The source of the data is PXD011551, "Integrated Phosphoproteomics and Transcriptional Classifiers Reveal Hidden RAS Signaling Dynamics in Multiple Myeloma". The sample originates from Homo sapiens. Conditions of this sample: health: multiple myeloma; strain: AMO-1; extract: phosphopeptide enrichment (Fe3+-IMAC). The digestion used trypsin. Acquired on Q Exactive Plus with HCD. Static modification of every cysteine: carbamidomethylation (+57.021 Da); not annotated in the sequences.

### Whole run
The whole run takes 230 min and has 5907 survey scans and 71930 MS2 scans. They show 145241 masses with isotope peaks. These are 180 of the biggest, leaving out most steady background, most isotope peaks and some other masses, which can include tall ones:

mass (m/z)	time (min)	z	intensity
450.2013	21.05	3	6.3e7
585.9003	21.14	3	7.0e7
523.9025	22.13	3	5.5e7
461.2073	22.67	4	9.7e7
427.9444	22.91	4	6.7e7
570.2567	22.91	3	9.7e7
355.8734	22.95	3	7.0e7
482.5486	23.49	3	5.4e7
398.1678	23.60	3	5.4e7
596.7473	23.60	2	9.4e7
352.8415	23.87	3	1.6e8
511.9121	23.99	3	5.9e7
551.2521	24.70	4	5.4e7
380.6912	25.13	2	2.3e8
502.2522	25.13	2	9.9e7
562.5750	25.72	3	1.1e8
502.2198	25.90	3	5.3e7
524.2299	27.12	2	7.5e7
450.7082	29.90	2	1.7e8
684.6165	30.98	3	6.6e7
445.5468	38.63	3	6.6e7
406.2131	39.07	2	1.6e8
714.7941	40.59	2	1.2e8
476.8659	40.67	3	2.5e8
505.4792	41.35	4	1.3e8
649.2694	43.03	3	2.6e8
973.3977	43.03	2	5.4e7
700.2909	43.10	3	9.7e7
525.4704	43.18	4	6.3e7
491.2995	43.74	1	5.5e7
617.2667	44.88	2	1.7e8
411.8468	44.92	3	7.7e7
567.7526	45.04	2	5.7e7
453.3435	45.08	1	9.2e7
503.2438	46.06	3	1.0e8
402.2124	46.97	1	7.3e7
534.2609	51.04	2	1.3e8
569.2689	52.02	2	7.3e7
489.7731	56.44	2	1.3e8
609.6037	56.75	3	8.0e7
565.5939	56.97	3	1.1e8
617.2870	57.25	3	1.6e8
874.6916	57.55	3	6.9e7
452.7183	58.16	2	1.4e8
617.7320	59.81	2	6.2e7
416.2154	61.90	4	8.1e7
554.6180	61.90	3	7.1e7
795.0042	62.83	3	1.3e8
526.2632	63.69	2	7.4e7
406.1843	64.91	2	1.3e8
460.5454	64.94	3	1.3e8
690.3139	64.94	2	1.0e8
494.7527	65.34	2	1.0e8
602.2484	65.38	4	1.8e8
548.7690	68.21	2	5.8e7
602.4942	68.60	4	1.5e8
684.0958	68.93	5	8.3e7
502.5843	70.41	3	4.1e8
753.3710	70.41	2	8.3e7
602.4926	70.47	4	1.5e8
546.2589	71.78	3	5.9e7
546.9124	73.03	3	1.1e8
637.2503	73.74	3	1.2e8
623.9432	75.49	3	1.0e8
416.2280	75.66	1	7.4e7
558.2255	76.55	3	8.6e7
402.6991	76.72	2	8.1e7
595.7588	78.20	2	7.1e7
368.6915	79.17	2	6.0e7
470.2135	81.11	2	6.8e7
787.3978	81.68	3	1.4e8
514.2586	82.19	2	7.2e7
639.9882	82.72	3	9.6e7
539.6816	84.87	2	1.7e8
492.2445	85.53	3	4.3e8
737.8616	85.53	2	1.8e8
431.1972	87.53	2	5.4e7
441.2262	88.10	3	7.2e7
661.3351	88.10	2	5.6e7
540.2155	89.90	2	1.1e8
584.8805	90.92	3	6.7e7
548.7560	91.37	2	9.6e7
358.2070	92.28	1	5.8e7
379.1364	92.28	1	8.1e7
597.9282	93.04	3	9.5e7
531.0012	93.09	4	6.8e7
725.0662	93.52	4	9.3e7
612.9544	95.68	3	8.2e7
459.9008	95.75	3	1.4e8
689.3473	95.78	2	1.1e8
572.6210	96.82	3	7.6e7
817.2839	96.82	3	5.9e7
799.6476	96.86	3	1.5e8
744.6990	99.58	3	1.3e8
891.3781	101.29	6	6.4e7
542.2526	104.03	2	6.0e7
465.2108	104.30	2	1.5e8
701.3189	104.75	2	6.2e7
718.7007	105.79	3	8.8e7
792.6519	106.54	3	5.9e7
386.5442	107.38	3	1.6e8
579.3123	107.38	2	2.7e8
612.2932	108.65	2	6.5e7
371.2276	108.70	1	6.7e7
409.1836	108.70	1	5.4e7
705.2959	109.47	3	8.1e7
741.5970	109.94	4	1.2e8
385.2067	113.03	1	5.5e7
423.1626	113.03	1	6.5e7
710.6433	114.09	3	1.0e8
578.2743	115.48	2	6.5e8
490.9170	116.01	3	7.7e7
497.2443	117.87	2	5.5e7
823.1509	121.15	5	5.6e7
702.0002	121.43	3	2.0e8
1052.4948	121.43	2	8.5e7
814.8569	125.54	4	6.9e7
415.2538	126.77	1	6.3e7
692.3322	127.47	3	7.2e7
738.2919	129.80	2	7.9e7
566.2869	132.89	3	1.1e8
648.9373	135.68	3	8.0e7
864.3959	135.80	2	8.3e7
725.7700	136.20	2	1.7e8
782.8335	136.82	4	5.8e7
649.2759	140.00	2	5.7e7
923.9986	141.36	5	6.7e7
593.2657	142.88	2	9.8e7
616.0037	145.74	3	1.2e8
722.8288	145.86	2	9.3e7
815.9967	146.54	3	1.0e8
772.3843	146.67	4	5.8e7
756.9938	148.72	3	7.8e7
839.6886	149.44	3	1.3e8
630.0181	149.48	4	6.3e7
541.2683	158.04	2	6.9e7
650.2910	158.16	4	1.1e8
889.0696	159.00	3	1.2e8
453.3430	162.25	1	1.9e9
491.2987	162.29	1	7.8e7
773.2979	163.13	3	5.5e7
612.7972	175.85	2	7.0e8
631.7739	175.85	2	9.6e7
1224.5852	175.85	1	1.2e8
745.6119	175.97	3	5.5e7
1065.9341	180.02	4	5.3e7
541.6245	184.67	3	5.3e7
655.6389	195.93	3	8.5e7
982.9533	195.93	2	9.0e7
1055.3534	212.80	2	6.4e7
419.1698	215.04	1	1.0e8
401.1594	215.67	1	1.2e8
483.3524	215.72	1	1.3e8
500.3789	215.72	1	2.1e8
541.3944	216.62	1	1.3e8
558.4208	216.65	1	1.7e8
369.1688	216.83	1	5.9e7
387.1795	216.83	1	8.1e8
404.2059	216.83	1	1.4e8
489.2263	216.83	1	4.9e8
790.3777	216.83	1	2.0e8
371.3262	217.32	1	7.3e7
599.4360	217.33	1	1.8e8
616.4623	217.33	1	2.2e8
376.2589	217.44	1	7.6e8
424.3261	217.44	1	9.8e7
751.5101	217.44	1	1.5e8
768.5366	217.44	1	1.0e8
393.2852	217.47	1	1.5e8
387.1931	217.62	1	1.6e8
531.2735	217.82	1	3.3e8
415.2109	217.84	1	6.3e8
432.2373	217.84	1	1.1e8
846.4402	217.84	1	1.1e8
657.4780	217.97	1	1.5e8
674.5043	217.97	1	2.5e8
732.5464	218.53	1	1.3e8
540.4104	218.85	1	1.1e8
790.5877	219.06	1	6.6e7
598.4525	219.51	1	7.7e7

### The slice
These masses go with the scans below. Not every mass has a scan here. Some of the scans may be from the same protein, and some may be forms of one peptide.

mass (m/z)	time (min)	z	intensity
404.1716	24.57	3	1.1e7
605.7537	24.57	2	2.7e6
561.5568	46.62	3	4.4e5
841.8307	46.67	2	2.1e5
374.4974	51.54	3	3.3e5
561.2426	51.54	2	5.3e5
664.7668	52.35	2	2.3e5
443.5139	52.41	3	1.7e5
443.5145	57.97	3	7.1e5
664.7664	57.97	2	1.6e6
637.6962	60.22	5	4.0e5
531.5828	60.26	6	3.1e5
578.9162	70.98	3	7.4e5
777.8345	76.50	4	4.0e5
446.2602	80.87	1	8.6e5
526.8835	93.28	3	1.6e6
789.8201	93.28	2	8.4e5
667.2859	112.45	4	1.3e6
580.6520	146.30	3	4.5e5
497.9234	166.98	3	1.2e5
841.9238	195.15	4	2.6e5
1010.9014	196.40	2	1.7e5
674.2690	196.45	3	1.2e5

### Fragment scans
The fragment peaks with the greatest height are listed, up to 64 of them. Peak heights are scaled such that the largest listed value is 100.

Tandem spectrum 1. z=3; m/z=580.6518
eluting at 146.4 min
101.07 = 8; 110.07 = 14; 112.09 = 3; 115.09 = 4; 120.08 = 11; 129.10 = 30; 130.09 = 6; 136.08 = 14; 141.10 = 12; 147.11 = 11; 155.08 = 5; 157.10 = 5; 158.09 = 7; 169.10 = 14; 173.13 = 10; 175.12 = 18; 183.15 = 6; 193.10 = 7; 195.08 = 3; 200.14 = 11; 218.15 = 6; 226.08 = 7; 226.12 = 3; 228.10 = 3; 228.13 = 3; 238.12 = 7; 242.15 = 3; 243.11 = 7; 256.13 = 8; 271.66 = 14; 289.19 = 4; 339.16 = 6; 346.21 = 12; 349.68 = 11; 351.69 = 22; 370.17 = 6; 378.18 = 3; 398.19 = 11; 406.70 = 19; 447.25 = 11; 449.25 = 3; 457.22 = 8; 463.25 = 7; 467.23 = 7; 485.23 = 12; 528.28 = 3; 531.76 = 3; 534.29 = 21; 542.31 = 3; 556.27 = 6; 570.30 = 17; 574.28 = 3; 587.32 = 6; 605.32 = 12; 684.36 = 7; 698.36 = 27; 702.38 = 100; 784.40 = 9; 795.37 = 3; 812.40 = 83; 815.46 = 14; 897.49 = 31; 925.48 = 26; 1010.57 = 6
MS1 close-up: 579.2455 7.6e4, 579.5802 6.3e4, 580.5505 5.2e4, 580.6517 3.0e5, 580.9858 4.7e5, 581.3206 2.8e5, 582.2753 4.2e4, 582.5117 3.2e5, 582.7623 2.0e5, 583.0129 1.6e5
Possible sequences:
#1 DGRGALQNIIPASTGAAK (confident, 99%)
From: Glyceraldehyde-3-phosphate dehydrogenase (GAPDH, P04406)
Fragment assignments: {"702.38": "y8", "812.40": "b8", "897.49": "a9", "129.10": "y1-H2O", "698.36": "b7", "925.48": "b9", "351.69": "y8 2+", "534.29": "y6", "406.70": "b8 2+", "570.30": "b6", "169.10": "int(PA)", "815.46": "y9", "346.21": "y4", "605.32": "y7", "141.10": "int(PA-CO)", "485.23": "int(PASTGA)", "147.11": "y1", "200.14": "y2-H2O", "398.19": "b8-NH3 2+", "447.25": "y5", "349.68": "b7 2+", "784.40": "a8", "457.22": "b5", "101.07": "imm Q", "256.13": "int(PAS)", "243.11": "int(QN)", "684.36": "y8-H2O", "238.12": "int(PAS-H2O)", "463.25": "b9 2+", "130.09": "y1-NH3", "587.32": "y7-H2O", "218.15": "y2", "289.19": "y3", "112.09": "imm R-NH3", "542.31": "a6", "228.13": "int(NI)", "242.15": "int(LQ)", "795.37": "b8-NH3"}

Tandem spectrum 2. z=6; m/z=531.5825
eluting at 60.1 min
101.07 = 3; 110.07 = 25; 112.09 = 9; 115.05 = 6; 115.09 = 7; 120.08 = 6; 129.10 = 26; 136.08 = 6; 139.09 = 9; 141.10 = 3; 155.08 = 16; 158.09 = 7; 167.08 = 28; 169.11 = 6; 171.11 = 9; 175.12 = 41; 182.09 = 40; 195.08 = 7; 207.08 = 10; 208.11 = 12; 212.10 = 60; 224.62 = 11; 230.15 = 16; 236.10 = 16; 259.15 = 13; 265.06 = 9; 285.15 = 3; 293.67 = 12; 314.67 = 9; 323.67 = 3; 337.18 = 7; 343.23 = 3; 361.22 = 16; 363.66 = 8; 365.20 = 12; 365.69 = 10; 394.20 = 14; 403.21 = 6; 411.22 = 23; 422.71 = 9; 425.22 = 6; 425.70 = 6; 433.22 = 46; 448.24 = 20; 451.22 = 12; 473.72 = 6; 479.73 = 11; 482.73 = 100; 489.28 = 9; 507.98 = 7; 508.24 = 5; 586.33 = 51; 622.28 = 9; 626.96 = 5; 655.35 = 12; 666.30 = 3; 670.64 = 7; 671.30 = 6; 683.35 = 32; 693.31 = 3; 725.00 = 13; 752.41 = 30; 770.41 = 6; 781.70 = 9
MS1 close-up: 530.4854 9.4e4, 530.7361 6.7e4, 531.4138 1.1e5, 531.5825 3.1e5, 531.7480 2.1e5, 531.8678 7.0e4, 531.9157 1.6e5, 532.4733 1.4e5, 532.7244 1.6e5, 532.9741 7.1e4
Possible sequences:
#1 RAHT[Phospho]PTPGIYMGRPTHSGGGGGGGGGGGGGGGGRR isolated at M+1 (likely, 80%)
#2 RAHTPT[Phospho]PGIYMGRPTHSGGGGGGGGGGGGGGGGRR isolated at M+1 (unlikely, 10%)
From: Transformer-2 protein homolog alpha (TRA2A, Q13595)
Fragment assignments for the first candidate: {"175.12": "y1", "110.07": "imm H", "448.24": "b4-H3PO4", "394.20": "y10 2+", "725.00": "y26 3+", "365.20": "b3", "451.22": "y12 2+", "224.62": "b4-H3PO4 2+", "479.73": "y13 2+", "365.69": "y9 2+", "622.28": "y18 2+", "112.09": "imm R-NH3", "422.71": "y11 2+", "781.70": "y28 3+", "363.66": "b6-H2O 2+", "337.18": "y8 2+", "670.64": "y25 3+", "158.09": "y1-NH3", "136.08": "imm Y", "626.96": "y24 3+", "508.24": "y14 2+", "323.67": "b6-H3PO4 2+"}

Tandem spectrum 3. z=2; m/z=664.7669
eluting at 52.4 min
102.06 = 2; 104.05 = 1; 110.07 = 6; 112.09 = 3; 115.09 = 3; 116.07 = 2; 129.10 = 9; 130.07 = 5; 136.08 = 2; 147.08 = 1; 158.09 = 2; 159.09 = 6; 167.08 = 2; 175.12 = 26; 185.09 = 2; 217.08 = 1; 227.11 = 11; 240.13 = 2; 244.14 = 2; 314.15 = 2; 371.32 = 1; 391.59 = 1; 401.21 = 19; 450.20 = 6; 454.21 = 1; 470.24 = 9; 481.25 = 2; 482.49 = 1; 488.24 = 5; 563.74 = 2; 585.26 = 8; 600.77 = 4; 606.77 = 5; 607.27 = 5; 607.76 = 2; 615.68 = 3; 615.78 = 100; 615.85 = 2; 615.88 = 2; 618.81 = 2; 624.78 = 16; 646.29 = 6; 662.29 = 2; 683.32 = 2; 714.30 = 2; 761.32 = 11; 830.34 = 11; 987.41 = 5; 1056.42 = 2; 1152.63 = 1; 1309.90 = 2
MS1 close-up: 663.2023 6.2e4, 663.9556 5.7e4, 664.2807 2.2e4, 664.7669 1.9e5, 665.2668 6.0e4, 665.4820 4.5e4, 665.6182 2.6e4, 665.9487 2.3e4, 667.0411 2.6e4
Possible sequences:
#1 SRSWEDS[Phospho]PER (confident, 99%)
From: Tight junction protein 2 (TJP2, Q9UDY2)
Fragment assignments: {"615.78": "prec-H3PO4 2+", "175.12": "y1", "401.21": "y3", "830.34": "b7-H3PO4", "761.32": "b6", "227.11": "b2-NH3", "470.24": "y4-H3PO4", "585.26": "y5-H3PO4", "646.29": "b5", "159.09": "imm W", "987.41": "y8-H3PO4", "112.09": "imm R-NH3", "1056.42": "b9-H3PO4", "102.06": "imm E", "158.09": "y1-NH3", "714.30": "y6-H3PO4", "244.14": "b2", "314.15": "b3-NH3"}

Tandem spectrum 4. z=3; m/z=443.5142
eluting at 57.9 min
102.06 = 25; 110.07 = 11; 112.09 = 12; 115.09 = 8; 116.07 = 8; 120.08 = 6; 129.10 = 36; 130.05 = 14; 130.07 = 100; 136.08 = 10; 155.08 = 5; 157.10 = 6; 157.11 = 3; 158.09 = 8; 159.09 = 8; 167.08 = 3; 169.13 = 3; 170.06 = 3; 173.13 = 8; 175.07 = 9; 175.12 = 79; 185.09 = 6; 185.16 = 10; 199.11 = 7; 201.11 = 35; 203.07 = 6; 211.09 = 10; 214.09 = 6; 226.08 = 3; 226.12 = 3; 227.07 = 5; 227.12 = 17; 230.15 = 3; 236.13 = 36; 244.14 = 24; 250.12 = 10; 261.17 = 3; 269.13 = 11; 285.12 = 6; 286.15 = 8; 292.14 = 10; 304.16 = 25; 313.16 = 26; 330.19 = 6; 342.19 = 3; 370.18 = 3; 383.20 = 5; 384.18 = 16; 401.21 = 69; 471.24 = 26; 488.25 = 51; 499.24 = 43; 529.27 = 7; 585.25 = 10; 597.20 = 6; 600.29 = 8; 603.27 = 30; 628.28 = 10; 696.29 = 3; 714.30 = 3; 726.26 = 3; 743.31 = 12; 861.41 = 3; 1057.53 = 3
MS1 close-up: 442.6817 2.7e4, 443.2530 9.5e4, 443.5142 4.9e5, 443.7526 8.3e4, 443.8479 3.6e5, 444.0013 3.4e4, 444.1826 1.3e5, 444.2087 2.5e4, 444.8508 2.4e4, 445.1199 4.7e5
The same neutral mass as scan 3, in a different charge state, but 5 min later. A modification may sit on another residue here, which would move the fragments between the two sites. Recurring here: scan 3's b2, y1 and y3.
Possible sequences:
#1 SRS[Phospho]WEDSPER (confident, 99%)
From: Tight junction protein 2 (TJP2, Q9UDY2)
Fragment assignments: {"175.12": "y1", "401.21": "y3", "488.25": "y4", "499.24": "b4-H3PO4", "201.11": "y3 2+", "603.27": "y5", "313.16": "b3-H3PO4", "102.06": "imm E", "304.16": "y2", "244.14": "b2", "227.12": "b2-NH3", "384.18": "y3-NH3", "112.09": "imm R-NH3", "743.31": "b6-H3PO4", "250.12": "b4-H3PO4 2+", "628.28": "b5-H3PO4", "175.07": "int(DS-CO)", "158.09": "y1-NH3", "286.15": "y2-H2O", "159.09": "imm W", "203.07": "int(DS)", "185.09": "int(SP)", "157.10": "int(SP-CO)", "383.20": "y3-H2O", "167.08": "int(SP-H2O)", "726.26": "b5", "157.11": "y1-H2O", "714.30": "y6-H2O"}

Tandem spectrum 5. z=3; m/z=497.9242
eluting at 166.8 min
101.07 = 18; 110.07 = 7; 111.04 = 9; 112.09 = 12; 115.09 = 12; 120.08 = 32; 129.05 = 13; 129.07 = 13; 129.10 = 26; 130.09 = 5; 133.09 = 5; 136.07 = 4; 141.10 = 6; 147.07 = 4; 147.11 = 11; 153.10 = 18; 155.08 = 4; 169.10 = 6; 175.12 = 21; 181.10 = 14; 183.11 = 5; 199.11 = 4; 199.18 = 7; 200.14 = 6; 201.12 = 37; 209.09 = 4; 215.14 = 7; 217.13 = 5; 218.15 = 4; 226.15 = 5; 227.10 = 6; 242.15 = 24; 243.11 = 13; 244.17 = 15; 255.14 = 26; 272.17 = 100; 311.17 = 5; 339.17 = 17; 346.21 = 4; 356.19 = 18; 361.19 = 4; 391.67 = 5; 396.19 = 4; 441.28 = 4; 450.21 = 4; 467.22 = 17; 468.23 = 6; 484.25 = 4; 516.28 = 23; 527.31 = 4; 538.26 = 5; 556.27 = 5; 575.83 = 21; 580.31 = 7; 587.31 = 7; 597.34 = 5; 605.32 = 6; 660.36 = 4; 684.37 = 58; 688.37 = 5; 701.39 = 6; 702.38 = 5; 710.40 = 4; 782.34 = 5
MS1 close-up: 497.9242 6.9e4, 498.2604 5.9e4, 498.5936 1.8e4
Compared with scan 1, the neutral mass is about 248.18 Da lighter. Shared peaks include scan 1's y1, y2 and y4.
Possible sequences:
#1 GALQNIIPAS[Phospho]TGAAK (possible, 60%)
#2 GALQNIIPAST[Phospho]GAAK (unlikely, 35%)
From: Glyceraldehyde-3-phosphate dehydrogenase (GAPDH, P04406)
Fragment assignments for the first candidate: {"684.37": "y8-H3PO4", "201.12": "y2-NH3", "129.10": "y1-H2O", "242.15": "b3", "516.28": "y6-H3PO4", "356.19": "int(LQN)", "101.07": "a2", "467.22": "b5-NH3", "129.07": "b2", "147.11": "y1", "587.31": "y7-H3PO4", "580.31": "b6-NH3", "200.14": "y2-H2O", "130.09": "y1-NH3", "782.34": "y8", "391.67": "y8 2+", "597.34": "b6", "484.25": "b5", "346.21": "y4", "218.15": "y2"}

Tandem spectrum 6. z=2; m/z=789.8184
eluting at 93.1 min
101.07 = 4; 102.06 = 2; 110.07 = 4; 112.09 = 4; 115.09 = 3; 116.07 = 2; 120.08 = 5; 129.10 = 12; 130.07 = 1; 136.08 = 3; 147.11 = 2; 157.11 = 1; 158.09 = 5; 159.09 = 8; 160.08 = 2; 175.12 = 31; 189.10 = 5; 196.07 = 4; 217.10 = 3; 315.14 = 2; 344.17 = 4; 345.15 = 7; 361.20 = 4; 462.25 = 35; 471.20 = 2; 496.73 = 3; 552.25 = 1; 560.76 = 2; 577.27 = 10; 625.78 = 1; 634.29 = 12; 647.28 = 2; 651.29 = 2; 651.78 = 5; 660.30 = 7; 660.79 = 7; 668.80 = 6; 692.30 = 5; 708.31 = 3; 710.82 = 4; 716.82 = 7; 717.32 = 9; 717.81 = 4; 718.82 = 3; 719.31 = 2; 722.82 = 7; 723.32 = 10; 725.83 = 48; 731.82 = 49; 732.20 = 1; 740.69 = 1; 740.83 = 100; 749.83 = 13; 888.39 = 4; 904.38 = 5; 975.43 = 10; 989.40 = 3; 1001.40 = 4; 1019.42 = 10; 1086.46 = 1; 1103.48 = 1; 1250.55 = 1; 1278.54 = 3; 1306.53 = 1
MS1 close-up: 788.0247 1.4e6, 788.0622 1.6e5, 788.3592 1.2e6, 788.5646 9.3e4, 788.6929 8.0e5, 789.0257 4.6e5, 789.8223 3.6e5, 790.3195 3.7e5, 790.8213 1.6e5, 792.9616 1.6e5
Possible sequences:
#1 GSS[Phospho]FQSGRDDTWR (probable, 95%)
#2 GS[Phospho]SFQSGRDDTWR (unlikely, 5%)
From: Exocyst complex component 2 (EXOC2, Q96KP1)
Fragment assignments for the first candidate: {"740.83": "prec-H3PO4 2+", "462.25": "y3", "175.12": "y1", "634.29": "y10 2+", "577.27": "y4", "975.43": "y8-NH3", "1019.42": "b10-H3PO4", "159.09": "imm W", "668.80": "y11-H3PO4 2+", "158.09": "y1-NH3", "692.30": "y5", "120.08": "imm F", "904.38": "b9-H3PO4", "361.20": "y2", "888.39": "y7-NH3", "344.17": "y2-NH3", "112.09": "imm R-NH3", "101.07": "imm Q", "496.73": "y8 2+", "560.76": "y9 2+", "625.78": "y10-NH3 2+", "1103.48": "y9-NH3", "1306.53": "b12-H3PO4", "157.11": "y1-H2O", "1250.55": "y10-NH3", "552.25": "y9-NH3 2+"}

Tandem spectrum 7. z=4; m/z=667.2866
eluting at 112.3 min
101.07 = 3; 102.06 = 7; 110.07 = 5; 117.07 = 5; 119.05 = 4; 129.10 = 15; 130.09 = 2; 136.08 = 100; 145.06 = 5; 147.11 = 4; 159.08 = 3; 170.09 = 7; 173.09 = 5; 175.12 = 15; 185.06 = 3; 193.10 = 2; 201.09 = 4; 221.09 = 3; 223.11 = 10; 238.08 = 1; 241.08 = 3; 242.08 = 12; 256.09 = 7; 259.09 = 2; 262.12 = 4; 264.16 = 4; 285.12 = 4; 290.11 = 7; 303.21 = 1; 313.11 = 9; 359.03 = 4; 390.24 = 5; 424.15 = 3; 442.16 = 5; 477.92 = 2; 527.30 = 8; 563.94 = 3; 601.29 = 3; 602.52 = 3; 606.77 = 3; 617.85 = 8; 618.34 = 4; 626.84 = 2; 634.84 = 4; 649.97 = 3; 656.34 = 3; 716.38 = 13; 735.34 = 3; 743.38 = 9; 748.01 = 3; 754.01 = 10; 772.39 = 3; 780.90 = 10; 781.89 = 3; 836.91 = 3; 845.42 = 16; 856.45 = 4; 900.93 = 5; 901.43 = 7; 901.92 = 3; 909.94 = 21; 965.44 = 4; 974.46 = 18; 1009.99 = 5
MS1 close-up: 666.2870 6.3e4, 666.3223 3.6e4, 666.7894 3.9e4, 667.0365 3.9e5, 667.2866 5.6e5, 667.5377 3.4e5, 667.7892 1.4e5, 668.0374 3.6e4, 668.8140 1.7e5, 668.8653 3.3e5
Possible sequences:
#1 GSYGS[Phospho]DAEEEEYRQQLSEHSKR isolated at M+1 (likely, 70%)
#2 GSY[Phospho]GSDAEEEEYRQQLSEHSKR isolated at M+1 (unlikely, 15%)
#3 GS[Phospho]YGSDAEEEEYRQQLSEHSKR isolated at M+1 (unlikely, 10%)
From: Tight junction protein 2 (TJP2, Q9UDY2)
Fragment assignments for the first candidate: {"136.08": "imm Y", "909.94": "y14 2+", "974.46": "y15 2+", "845.42": "y13 2+", "175.12": "y1", "716.38": "y11 2+", "780.90": "y12 2+", "743.38": "y6", "527.30": "y4", "102.06": "imm E", "290.11": "b3-H2O", "901.43": "y14-NH3 2+", "900.93": "y14-H2O 2+", "1009.99": "y16 2+", "117.07": "a2", "390.24": "y3", "110.07": "imm H", "173.09": "int(AE-CO)", "145.06": "b2", "264.16": "y4 2+", "201.09": "int(AE)", "965.44": "y15-H2O 2+", "856.45": "y7", "634.84": "y10 2+", "241.08": "int(EE-H2O)", "836.91": "y13-NH3 2+", "656.34": "y5", "221.09": "int(YG)", "649.97": "y15 3+", "772.39": "y12-NH3 2+", "101.07": "imm Q", "563.94": "y13 3+", "259.09": "int(EE)", "477.92": "y11 3+", "193.10": "int(YG-CO)", "303.21": "y2"}

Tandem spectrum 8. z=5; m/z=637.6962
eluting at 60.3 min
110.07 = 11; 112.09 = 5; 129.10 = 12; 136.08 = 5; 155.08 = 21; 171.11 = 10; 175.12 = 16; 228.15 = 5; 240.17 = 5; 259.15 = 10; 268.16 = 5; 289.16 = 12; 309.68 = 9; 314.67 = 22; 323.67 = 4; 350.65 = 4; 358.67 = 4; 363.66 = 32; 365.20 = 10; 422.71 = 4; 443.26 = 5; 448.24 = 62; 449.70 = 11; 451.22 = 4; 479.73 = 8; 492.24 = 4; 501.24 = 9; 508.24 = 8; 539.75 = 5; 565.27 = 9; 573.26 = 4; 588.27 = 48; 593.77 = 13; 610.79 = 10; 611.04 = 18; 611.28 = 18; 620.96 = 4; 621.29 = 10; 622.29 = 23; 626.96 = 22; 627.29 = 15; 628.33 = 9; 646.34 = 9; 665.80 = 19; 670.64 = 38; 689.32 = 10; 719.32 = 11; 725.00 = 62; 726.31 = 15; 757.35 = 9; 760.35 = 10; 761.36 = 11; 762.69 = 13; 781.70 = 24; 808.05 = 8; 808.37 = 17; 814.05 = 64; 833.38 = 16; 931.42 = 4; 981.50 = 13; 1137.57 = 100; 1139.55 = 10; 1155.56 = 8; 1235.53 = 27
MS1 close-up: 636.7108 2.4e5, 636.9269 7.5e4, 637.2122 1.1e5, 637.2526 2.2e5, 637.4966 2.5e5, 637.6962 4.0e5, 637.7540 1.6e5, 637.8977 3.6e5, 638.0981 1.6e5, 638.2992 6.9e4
Possible sequences:
#1 RAHT[Phospho]PTPGIYMGRPTHSGGGGGGGGGGGGGGGGRR isolated at M+1 (probable, 95%)
From: Transformer-2 protein homolog alpha (TRA2A, Q13595)
Fragment assignments: {"814.05": "y29 3+", "448.24": "b4-H3PO4", "725.00": "y26 3+", "670.64": "y25 3+", "363.66": "b6-H2O 2+", "781.70": "y28 3+", "622.29": "y18 2+", "626.96": "y24 3+", "155.08": "int(PG)", "665.80": "y19 2+", "808.37": "b14 2+", "175.12": "y1", "833.38": "y22 2+", "726.31": "b6-H2O", "762.69": "y27 3+", "593.77": "y17 2+", "110.07": "imm H", "449.70": "b8 2+", "171.11": "int(GI)", "365.20": "b3", "565.27": "y16 2+", "646.34": "b6-H3PO4", "508.24": "y14 2+", "479.73": "y13 2+", "136.08": "imm Y", "228.15": "b2", "268.16": "int(PGI)", "112.09": "imm R-NH3", "451.22": "y12 2+", "931.42": "y24-NH3 2+", "422.71": "y11 2+", "323.67": "b6-H3PO4 2+"}

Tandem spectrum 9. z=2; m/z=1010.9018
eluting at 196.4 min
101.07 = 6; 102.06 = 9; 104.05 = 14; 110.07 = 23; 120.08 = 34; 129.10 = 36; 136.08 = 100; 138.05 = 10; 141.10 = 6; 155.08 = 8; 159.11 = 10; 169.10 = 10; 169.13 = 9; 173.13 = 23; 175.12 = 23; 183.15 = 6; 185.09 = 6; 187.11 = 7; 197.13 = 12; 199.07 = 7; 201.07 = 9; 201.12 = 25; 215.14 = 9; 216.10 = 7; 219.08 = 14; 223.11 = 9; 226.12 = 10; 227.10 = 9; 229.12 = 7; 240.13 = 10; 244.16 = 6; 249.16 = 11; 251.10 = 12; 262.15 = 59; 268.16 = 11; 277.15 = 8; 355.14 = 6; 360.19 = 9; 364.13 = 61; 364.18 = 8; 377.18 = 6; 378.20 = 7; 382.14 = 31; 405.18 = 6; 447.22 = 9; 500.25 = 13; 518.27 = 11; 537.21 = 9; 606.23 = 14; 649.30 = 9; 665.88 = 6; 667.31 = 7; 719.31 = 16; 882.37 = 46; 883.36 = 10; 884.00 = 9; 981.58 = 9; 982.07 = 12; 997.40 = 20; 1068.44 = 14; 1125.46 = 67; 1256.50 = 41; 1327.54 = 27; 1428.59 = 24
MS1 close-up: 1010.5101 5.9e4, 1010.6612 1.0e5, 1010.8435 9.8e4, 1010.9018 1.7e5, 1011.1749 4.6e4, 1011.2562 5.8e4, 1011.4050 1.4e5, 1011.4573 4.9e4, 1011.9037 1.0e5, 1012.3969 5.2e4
Possible sequences:
#1 MSYLTAMGADYLS[Phospho]CDSR (confident, 99%)
From: Tight junction protein 2 (TJP2, Q9UDY2)
Fragment assignments: {"136.08": "imm Y", "1125.46": "y10-H3PO4", "364.13": "b3-H2O", "262.15": "y2", "882.37": "y7-H3PO4", "1256.50": "y11-H3PO4", "382.14": "b3", "1327.54": "y12-H3PO4", "1428.59": "y13-H3PO4", "175.12": "y1", "997.40": "y8-H3PO4", "719.31": "y6-H3PO4", "1068.44": "y9-H3PO4", "104.05": "imm M", "606.23": "y5-H3PO4", "219.08": "b2", "251.10": "int(SY)", "197.13": "int(LT-H2O)", "249.16": "int(YL-CO)", "201.07": "b2-H2O", "223.11": "int(SY-CO)", "360.19": "int(YLT-H2O)", "537.21": "y4", "215.14": "int(LT)", "649.30": "b6-H2O", "364.18": "int(SYL)", "277.15": "int(YL)", "378.20": "int(YLT)", "667.31": "b6", "377.18": "y3"}

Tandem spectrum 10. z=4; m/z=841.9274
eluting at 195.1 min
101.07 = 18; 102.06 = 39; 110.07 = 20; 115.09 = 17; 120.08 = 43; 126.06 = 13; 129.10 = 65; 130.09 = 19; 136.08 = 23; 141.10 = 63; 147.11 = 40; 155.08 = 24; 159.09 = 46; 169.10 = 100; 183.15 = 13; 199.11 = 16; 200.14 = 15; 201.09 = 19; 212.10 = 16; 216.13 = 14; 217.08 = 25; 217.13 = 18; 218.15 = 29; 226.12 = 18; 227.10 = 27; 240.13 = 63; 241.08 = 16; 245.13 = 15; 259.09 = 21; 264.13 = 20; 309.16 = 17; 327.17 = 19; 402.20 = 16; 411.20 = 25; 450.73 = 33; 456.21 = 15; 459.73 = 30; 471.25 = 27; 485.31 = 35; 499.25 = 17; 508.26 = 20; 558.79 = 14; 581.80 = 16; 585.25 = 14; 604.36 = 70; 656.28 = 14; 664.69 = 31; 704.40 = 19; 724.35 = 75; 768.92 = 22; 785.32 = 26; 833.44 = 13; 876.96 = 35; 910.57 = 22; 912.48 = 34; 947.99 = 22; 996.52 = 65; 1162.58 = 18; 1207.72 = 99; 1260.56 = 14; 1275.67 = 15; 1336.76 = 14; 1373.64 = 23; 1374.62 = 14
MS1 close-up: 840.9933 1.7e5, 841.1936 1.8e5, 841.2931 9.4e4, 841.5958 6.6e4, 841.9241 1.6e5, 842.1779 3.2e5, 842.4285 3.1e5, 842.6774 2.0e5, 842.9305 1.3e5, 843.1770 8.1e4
Possible sequences:
#1 WQRPSS[Phospho]PPPFLPAASEEAEPAEGLRVPGLAK (likely, 75%)
#2 WQRPS[Phospho]SPPPFLPAASEEAEPAEGLRVPGLAK (unlikely, 20%)
From: Taperin (TPRN, Q4KMQ1)
Fragment assignments for the first candidate: {"169.10": "int(PA)", "1207.72": "y12", "724.35": "b6-H3PO4", "604.36": "y12 2+", "996.52": "y20 2+", "129.10": "y1-H2O", "240.13": "int(PAA)", "141.10": "int(PA-CO)", "159.09": "imm W", "120.08": "imm F", "147.11": "y1", "102.06": "imm E", "485.31": "y5", "876.96": "y17 2+", "912.48": "y18 2+", "664.69": "y20 3+", "459.73": "b8-H3PO4 2+", "218.15": "y2", "471.25": "b3", "227.10": "int(EP)", "411.20": "b7-H3PO4 2+", "217.08": "int(SE)", "155.08": "int(PG)", "1373.64": "b11", "910.57": "y9", "768.92": "y15 2+", "947.99": "y19 2+", "259.09": "int(EE)", "508.26": "b9-H3PO4 2+", "327.17": "int(PAAS)", "704.40": "y14 2+", "201.09": "int(EA)", "130.09": "y1-NH3", "1162.58": "b10-H3PO4", "217.13": "int(PF-CO)", "101.07": "imm Q", "581.80": "b10-H3PO4 2+", "241.08": "int(EE-H2O)", "199.11": "int(EP-CO)", "200.14": "y2-H2O", "456.21": "int(PAASE)", "1275.67": "b11-H3PO4", "245.13": "int(PF)", "1260.56": "b10", "585.25": "int(PAASEE)", "1336.76": "y13", "833.44": "y16 2+"}

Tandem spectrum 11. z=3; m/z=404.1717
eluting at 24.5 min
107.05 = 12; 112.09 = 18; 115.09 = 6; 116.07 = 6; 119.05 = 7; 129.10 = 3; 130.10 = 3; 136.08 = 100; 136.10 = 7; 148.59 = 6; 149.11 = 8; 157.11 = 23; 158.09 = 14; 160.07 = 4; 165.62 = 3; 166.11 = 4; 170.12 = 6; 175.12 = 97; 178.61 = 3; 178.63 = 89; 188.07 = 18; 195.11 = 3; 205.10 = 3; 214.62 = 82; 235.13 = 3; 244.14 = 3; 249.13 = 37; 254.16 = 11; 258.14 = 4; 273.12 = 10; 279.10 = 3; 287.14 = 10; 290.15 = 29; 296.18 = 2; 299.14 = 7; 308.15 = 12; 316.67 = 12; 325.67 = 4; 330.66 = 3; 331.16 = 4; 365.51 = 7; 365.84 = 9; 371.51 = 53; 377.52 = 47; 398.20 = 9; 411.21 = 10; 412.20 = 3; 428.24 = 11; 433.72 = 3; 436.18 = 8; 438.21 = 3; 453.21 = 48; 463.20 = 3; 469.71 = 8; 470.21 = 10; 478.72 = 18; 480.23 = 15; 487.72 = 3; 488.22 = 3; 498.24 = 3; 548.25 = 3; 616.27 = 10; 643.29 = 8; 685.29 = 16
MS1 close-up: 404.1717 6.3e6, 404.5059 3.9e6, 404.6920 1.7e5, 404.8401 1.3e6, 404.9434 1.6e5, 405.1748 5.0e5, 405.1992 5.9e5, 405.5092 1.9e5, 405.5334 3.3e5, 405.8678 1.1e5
Possible sequences:
#1 RRDS[Phospho]YYDR (confident, 99%)
From: Transformer-2 protein homolog alpha (TRA2A, Q13595)
Fragment assignments: {"136.08": "imm Y", "175.12": "y1", "214.62": "b3 2+", "371.51": "prec-H3PO4 3+", "453.21": "y3", "249.13": "b4-H3PO4 2+", "290.15": "y2", "157.11": "b2 2+", "112.09": "imm R-NH3", "478.72": "y7-H3PO4 2+", "685.29": "y5-H3PO4", "158.09": "y1-NH3", "428.24": "b3", "273.12": "y2-NH3", "411.21": "b3-NH3", "616.27": "y4", "470.21": "b7-H3PO4 2+ M+1", "469.71": "b7-H3PO4 2+", "436.18": "y3-NH3", "148.59": "b2-NH3 2+", "330.66": "b5-H3PO4 2+", "279.10": "int(YD)", "412.20": "b6-H3PO4 2+", "296.18": "b2-NH3"}

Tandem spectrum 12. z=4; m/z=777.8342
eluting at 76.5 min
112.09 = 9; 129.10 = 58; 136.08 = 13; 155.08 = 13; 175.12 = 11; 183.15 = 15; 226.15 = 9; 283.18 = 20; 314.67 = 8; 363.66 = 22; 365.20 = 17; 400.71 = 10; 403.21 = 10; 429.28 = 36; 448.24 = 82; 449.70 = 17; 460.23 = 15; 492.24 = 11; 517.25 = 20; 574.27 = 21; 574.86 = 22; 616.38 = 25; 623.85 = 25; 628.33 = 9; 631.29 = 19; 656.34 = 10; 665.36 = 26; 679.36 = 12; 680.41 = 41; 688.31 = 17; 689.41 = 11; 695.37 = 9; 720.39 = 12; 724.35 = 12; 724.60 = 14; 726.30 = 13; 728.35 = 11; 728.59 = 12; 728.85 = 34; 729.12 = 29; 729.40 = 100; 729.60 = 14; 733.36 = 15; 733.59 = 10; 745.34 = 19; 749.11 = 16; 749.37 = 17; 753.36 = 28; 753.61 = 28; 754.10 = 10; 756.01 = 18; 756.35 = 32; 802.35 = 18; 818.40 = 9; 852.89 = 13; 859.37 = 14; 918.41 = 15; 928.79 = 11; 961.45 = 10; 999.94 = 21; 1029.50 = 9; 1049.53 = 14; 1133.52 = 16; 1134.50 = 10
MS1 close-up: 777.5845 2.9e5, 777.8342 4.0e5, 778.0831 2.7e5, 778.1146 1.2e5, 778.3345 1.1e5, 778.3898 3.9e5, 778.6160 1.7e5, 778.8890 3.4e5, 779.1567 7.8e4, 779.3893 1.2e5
Possible sequences:
#1 RAHT[Phospho]PTPGIYMGRPTHS[Phospho]GGGGGGGGGGGGGGGGR isolated at M+1 (possible, 55%)
#2 RAHT[Phospho]PTPGIYMGRPT[Phospho]HSGGGGGGGGGGGGGGGGR isolated at M+1 (unlikely, 35%)
From: Transformer-2 protein homolog alpha (TRA2A, Q13595)
Fragment assignments for the first candidate: {"448.24": "b4-H3PO4", "363.66": "b6-H2O 2+", "999.94": "y25-H3PO4 2+", "574.27": "y8", "517.25": "y7", "631.29": "y9", "745.34": "y11", "802.35": "y12", "688.31": "y10", "449.70": "b8 2+", "365.20": "b3", "1133.52": "y28-H3PO4 2+", "460.23": "y6", "918.41": "y24-H3PO4 2+", "859.37": "y13", "852.89": "y23-H3PO4 2+", "136.08": "imm Y", "726.30": "b6-H2O", "175.12": "y1", "400.71": "b8-H3PO4 2+", "403.21": "y5", "112.09": "imm R-NH3"}

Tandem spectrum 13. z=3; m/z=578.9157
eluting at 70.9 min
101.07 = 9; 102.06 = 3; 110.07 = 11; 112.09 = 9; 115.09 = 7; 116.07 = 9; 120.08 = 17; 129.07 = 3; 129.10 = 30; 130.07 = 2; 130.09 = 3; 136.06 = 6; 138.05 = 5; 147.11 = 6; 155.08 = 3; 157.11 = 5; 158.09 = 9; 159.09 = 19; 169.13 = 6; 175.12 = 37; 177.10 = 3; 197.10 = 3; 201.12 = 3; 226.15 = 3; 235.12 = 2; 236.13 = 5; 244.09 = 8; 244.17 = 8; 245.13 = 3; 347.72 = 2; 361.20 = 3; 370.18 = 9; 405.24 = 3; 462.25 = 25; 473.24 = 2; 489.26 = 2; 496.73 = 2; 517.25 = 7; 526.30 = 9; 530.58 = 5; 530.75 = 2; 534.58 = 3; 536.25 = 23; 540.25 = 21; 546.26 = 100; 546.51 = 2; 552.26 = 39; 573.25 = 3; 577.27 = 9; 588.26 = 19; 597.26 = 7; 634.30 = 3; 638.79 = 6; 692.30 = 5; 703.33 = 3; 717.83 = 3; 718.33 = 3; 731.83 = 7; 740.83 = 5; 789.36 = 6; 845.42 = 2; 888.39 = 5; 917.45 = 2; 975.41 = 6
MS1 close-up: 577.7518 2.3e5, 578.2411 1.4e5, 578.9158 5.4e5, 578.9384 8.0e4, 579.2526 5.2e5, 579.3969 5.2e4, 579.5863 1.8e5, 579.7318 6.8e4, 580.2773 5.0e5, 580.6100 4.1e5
Against scan 6, the neutral mass is about 156.10 Da heavier. Recurring here: that scan's y1, y2, y3, y4, y5, y8 2+ and y10 2+.
Possible sequences:
#1 RGSS[Phospho]FQSGRDDTWR (likely, 65%)
#2 RGS[Phospho]SFQSGRDDTWR (unlikely, 35%)
From: Exocyst complex component 2 (EXOC2, Q96KP1)
Fragment assignments for the first candidate: {"546.26": "prec-H3PO4 3+", "175.12": "y1", "462.25": "y3", "159.09": "imm W", "588.26": "b11-H3PO4 2+", "120.08": "imm F", "158.09": "y1-NH3", "370.18": "b4-H3PO4", "101.07": "imm Q", "577.27": "y4", "112.09": "imm R-NH3", "517.25": "b5-H3PO4", "731.83": "b13-H3PO4 2+", "638.79": "b12-H3PO4 2+", "789.36": "b8-H3PO4", "740.83": "y13-H3PO4 2+", "692.30": "y5", "888.39": "y7-NH3", "157.11": "y1-H2O", "634.30": "y10 2+", "197.10": "b2-NH3", "361.20": "y2", "530.75": "b10-H3PO4 2+", "496.73": "y8 2+", "473.24": "b9-H3PO4 2+"}

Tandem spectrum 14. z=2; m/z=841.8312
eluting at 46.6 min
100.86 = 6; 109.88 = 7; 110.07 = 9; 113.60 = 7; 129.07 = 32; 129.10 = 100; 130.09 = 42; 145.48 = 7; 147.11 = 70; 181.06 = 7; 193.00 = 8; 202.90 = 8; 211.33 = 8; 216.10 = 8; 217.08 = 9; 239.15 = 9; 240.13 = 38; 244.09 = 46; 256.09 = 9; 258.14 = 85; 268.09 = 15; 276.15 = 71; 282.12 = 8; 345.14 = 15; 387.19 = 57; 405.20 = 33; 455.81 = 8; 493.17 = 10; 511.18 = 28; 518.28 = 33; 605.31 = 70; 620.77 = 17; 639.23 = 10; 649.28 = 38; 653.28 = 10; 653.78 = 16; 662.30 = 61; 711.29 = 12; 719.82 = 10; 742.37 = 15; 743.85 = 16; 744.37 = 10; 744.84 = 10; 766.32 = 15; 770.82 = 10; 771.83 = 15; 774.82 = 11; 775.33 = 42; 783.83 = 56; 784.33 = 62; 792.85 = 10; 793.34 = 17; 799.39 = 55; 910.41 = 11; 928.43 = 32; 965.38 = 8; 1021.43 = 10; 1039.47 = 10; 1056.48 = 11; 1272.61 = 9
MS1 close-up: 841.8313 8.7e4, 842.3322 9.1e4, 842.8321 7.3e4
Possible sequences:
#1 AGDTS[Phospho]DQEGHSLEEK (confident, 99%)
From: ETS-related transcription factor Elf-4 (ELF4, Q99607)
Fragment assignments: {"129.10": "y1-H2O", "258.14": "y2-H2O", "276.15": "y2", "605.31": "y5", "147.11": "y1", "387.19": "y3-H2O", "799.39": "y7", "244.09": "b3", "130.09": "y1-NH3", "518.28": "y4", "405.20": "y3", "129.07": "b2", "928.43": "y8", "620.77": "y11-H3PO4 2+", "345.14": "b4", "742.37": "y6", "910.41": "y8-H2O", "1056.48": "y9", "1039.47": "y9-NH3", "792.85": "prec-H3PO4 2+", "110.07": "imm H", "217.08": "int(DT)", "216.10": "a3", "282.12": "int(GHS)"}

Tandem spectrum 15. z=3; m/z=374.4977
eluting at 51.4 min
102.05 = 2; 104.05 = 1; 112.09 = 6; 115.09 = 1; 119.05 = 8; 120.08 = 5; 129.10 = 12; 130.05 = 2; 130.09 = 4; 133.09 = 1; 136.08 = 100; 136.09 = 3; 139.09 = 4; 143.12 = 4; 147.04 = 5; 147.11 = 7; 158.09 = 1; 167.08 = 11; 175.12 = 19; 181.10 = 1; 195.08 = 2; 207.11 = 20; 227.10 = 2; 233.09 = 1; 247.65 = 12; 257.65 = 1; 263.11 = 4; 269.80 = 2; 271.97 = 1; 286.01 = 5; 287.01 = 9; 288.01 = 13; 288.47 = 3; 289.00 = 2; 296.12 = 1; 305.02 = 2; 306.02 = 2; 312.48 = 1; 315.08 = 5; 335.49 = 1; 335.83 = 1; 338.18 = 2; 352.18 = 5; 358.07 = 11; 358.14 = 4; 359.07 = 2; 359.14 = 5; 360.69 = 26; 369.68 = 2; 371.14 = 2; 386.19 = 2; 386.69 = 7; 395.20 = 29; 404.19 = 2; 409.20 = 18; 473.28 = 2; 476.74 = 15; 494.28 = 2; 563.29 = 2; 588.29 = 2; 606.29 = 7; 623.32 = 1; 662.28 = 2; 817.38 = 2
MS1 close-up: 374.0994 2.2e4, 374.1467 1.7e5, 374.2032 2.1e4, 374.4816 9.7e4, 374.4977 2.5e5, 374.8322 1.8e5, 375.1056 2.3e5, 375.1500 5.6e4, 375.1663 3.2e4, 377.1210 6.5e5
Possible sequences:
#1 AYS[Phospho]PEYRR (confident, 99%)
From: Tight junction protein 2 (TJP2, Q9UDY2)
Fragment assignments: {"136.08": "imm Y", "395.20": "y6-H3PO4 2+", "360.69": "y5 2+", "207.11": "a2", "175.12": "y1", "476.74": "y7-H3PO4 2+", "247.65": "y3 2+", "606.29": "y4-NH3", "112.09": "imm R-NH3", "352.18": "y5-NH3 2+", "102.05": "imm E", "494.28": "y3", "227.10": "int(PE)", "158.09": "y1-NH3", "623.32": "y4"}

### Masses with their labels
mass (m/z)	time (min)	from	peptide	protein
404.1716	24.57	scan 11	RRDS[Phospho]YYDR	TRA2A
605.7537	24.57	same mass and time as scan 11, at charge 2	RRDS[Phospho]YYDR	TRA2A
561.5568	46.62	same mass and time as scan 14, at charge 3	AGDTS[Phospho]DQEGHSLEEK	ELF4
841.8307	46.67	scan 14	AGDTS[Phospho]DQEGHSLEEK	ELF4
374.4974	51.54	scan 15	AYS[Phospho]PEYRR	TJP2
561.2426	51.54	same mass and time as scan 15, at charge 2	AYS[Phospho]PEYRR	TJP2
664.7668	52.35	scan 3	SRSWEDS[Phospho]PER	TJP2
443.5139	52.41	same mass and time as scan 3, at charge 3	SRSWEDS[Phospho]PER	TJP2
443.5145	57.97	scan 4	SRS[Phospho]WEDSPER	TJP2
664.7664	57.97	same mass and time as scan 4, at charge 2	SRS[Phospho]WEDSPER	TJP2
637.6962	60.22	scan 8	RAHT[Phospho]PTPGIYMGRPTHSGGGGGGGGGGGGGGGGRR isolated at M+1	TRA2A
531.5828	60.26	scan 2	RAHT[Phospho]PTPGIYMGRPTHSGGGGGGGGGGGGGGGGRR isolated at M+1 (site uncertain)	TRA2A
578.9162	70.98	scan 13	RGSS[Phospho]FQSGRDDTWR (site uncertain)	EXOC2
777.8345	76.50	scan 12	RAHT[Phospho]PTPGIYMGRPTHS[Phospho]GGGGGGGGGGGGGGGGR isolated at M+1 (site uncertain)	TRA2A
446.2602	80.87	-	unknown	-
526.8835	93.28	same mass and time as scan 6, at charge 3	GSS[Phospho]FQSGRDDTWR (site uncertain)	EXOC2
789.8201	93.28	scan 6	GSS[Phospho]FQSGRDDTWR (site uncertain)	EXOC2
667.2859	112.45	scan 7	GSYGS[Phospho]DAEEEEYRQQLSEHSKR isolated at M+1 (site uncertain)	TJP2
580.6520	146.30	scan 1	DGRGALQNIIPASTGAAK	GAPDH
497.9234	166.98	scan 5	GALQNIIPAS[Phospho]TGAAK (site uncertain)	GAPDH
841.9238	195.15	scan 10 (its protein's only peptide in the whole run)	WQRPSS[Phospho]PPPFLPAASEEAEPAEGLRVPGLAK (site uncertain)	TPRN (rests on one peptide)
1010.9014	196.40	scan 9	MSYLTAMGADYLS[Phospho]CDSR	TJP2
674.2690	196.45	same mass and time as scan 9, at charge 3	MSYLTAMGADYLS[Phospho]CDSR	TJP2

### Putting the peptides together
- Scans 1 and 5: 2 peptides of Glyceraldehyde-3-phosphate dehydrogenase (GAPDH, P04406). These scans cover residues 198-215 of its 335 residues.
- Scans 2, 8, 11 and 12: 3 peptides of Transformer-2 protein homolog alpha (TRA2A, Q13595). These scans cover residues 199-240 of its 282 residues.
- Scans 3, 4, 7, 9 and 15: 4 peptides of Tight junction protein 2 (TJP2, Q9UDY2). These scans cover residues 168-177, 264-271, 901-917 and 1155-1176 of its 1190 residues.
- Scans 6 and 13: 2 peptides of Exocyst complex component 2 (EXOC2, Q96KP1). These scans cover residues 429-442 of its 924 residues.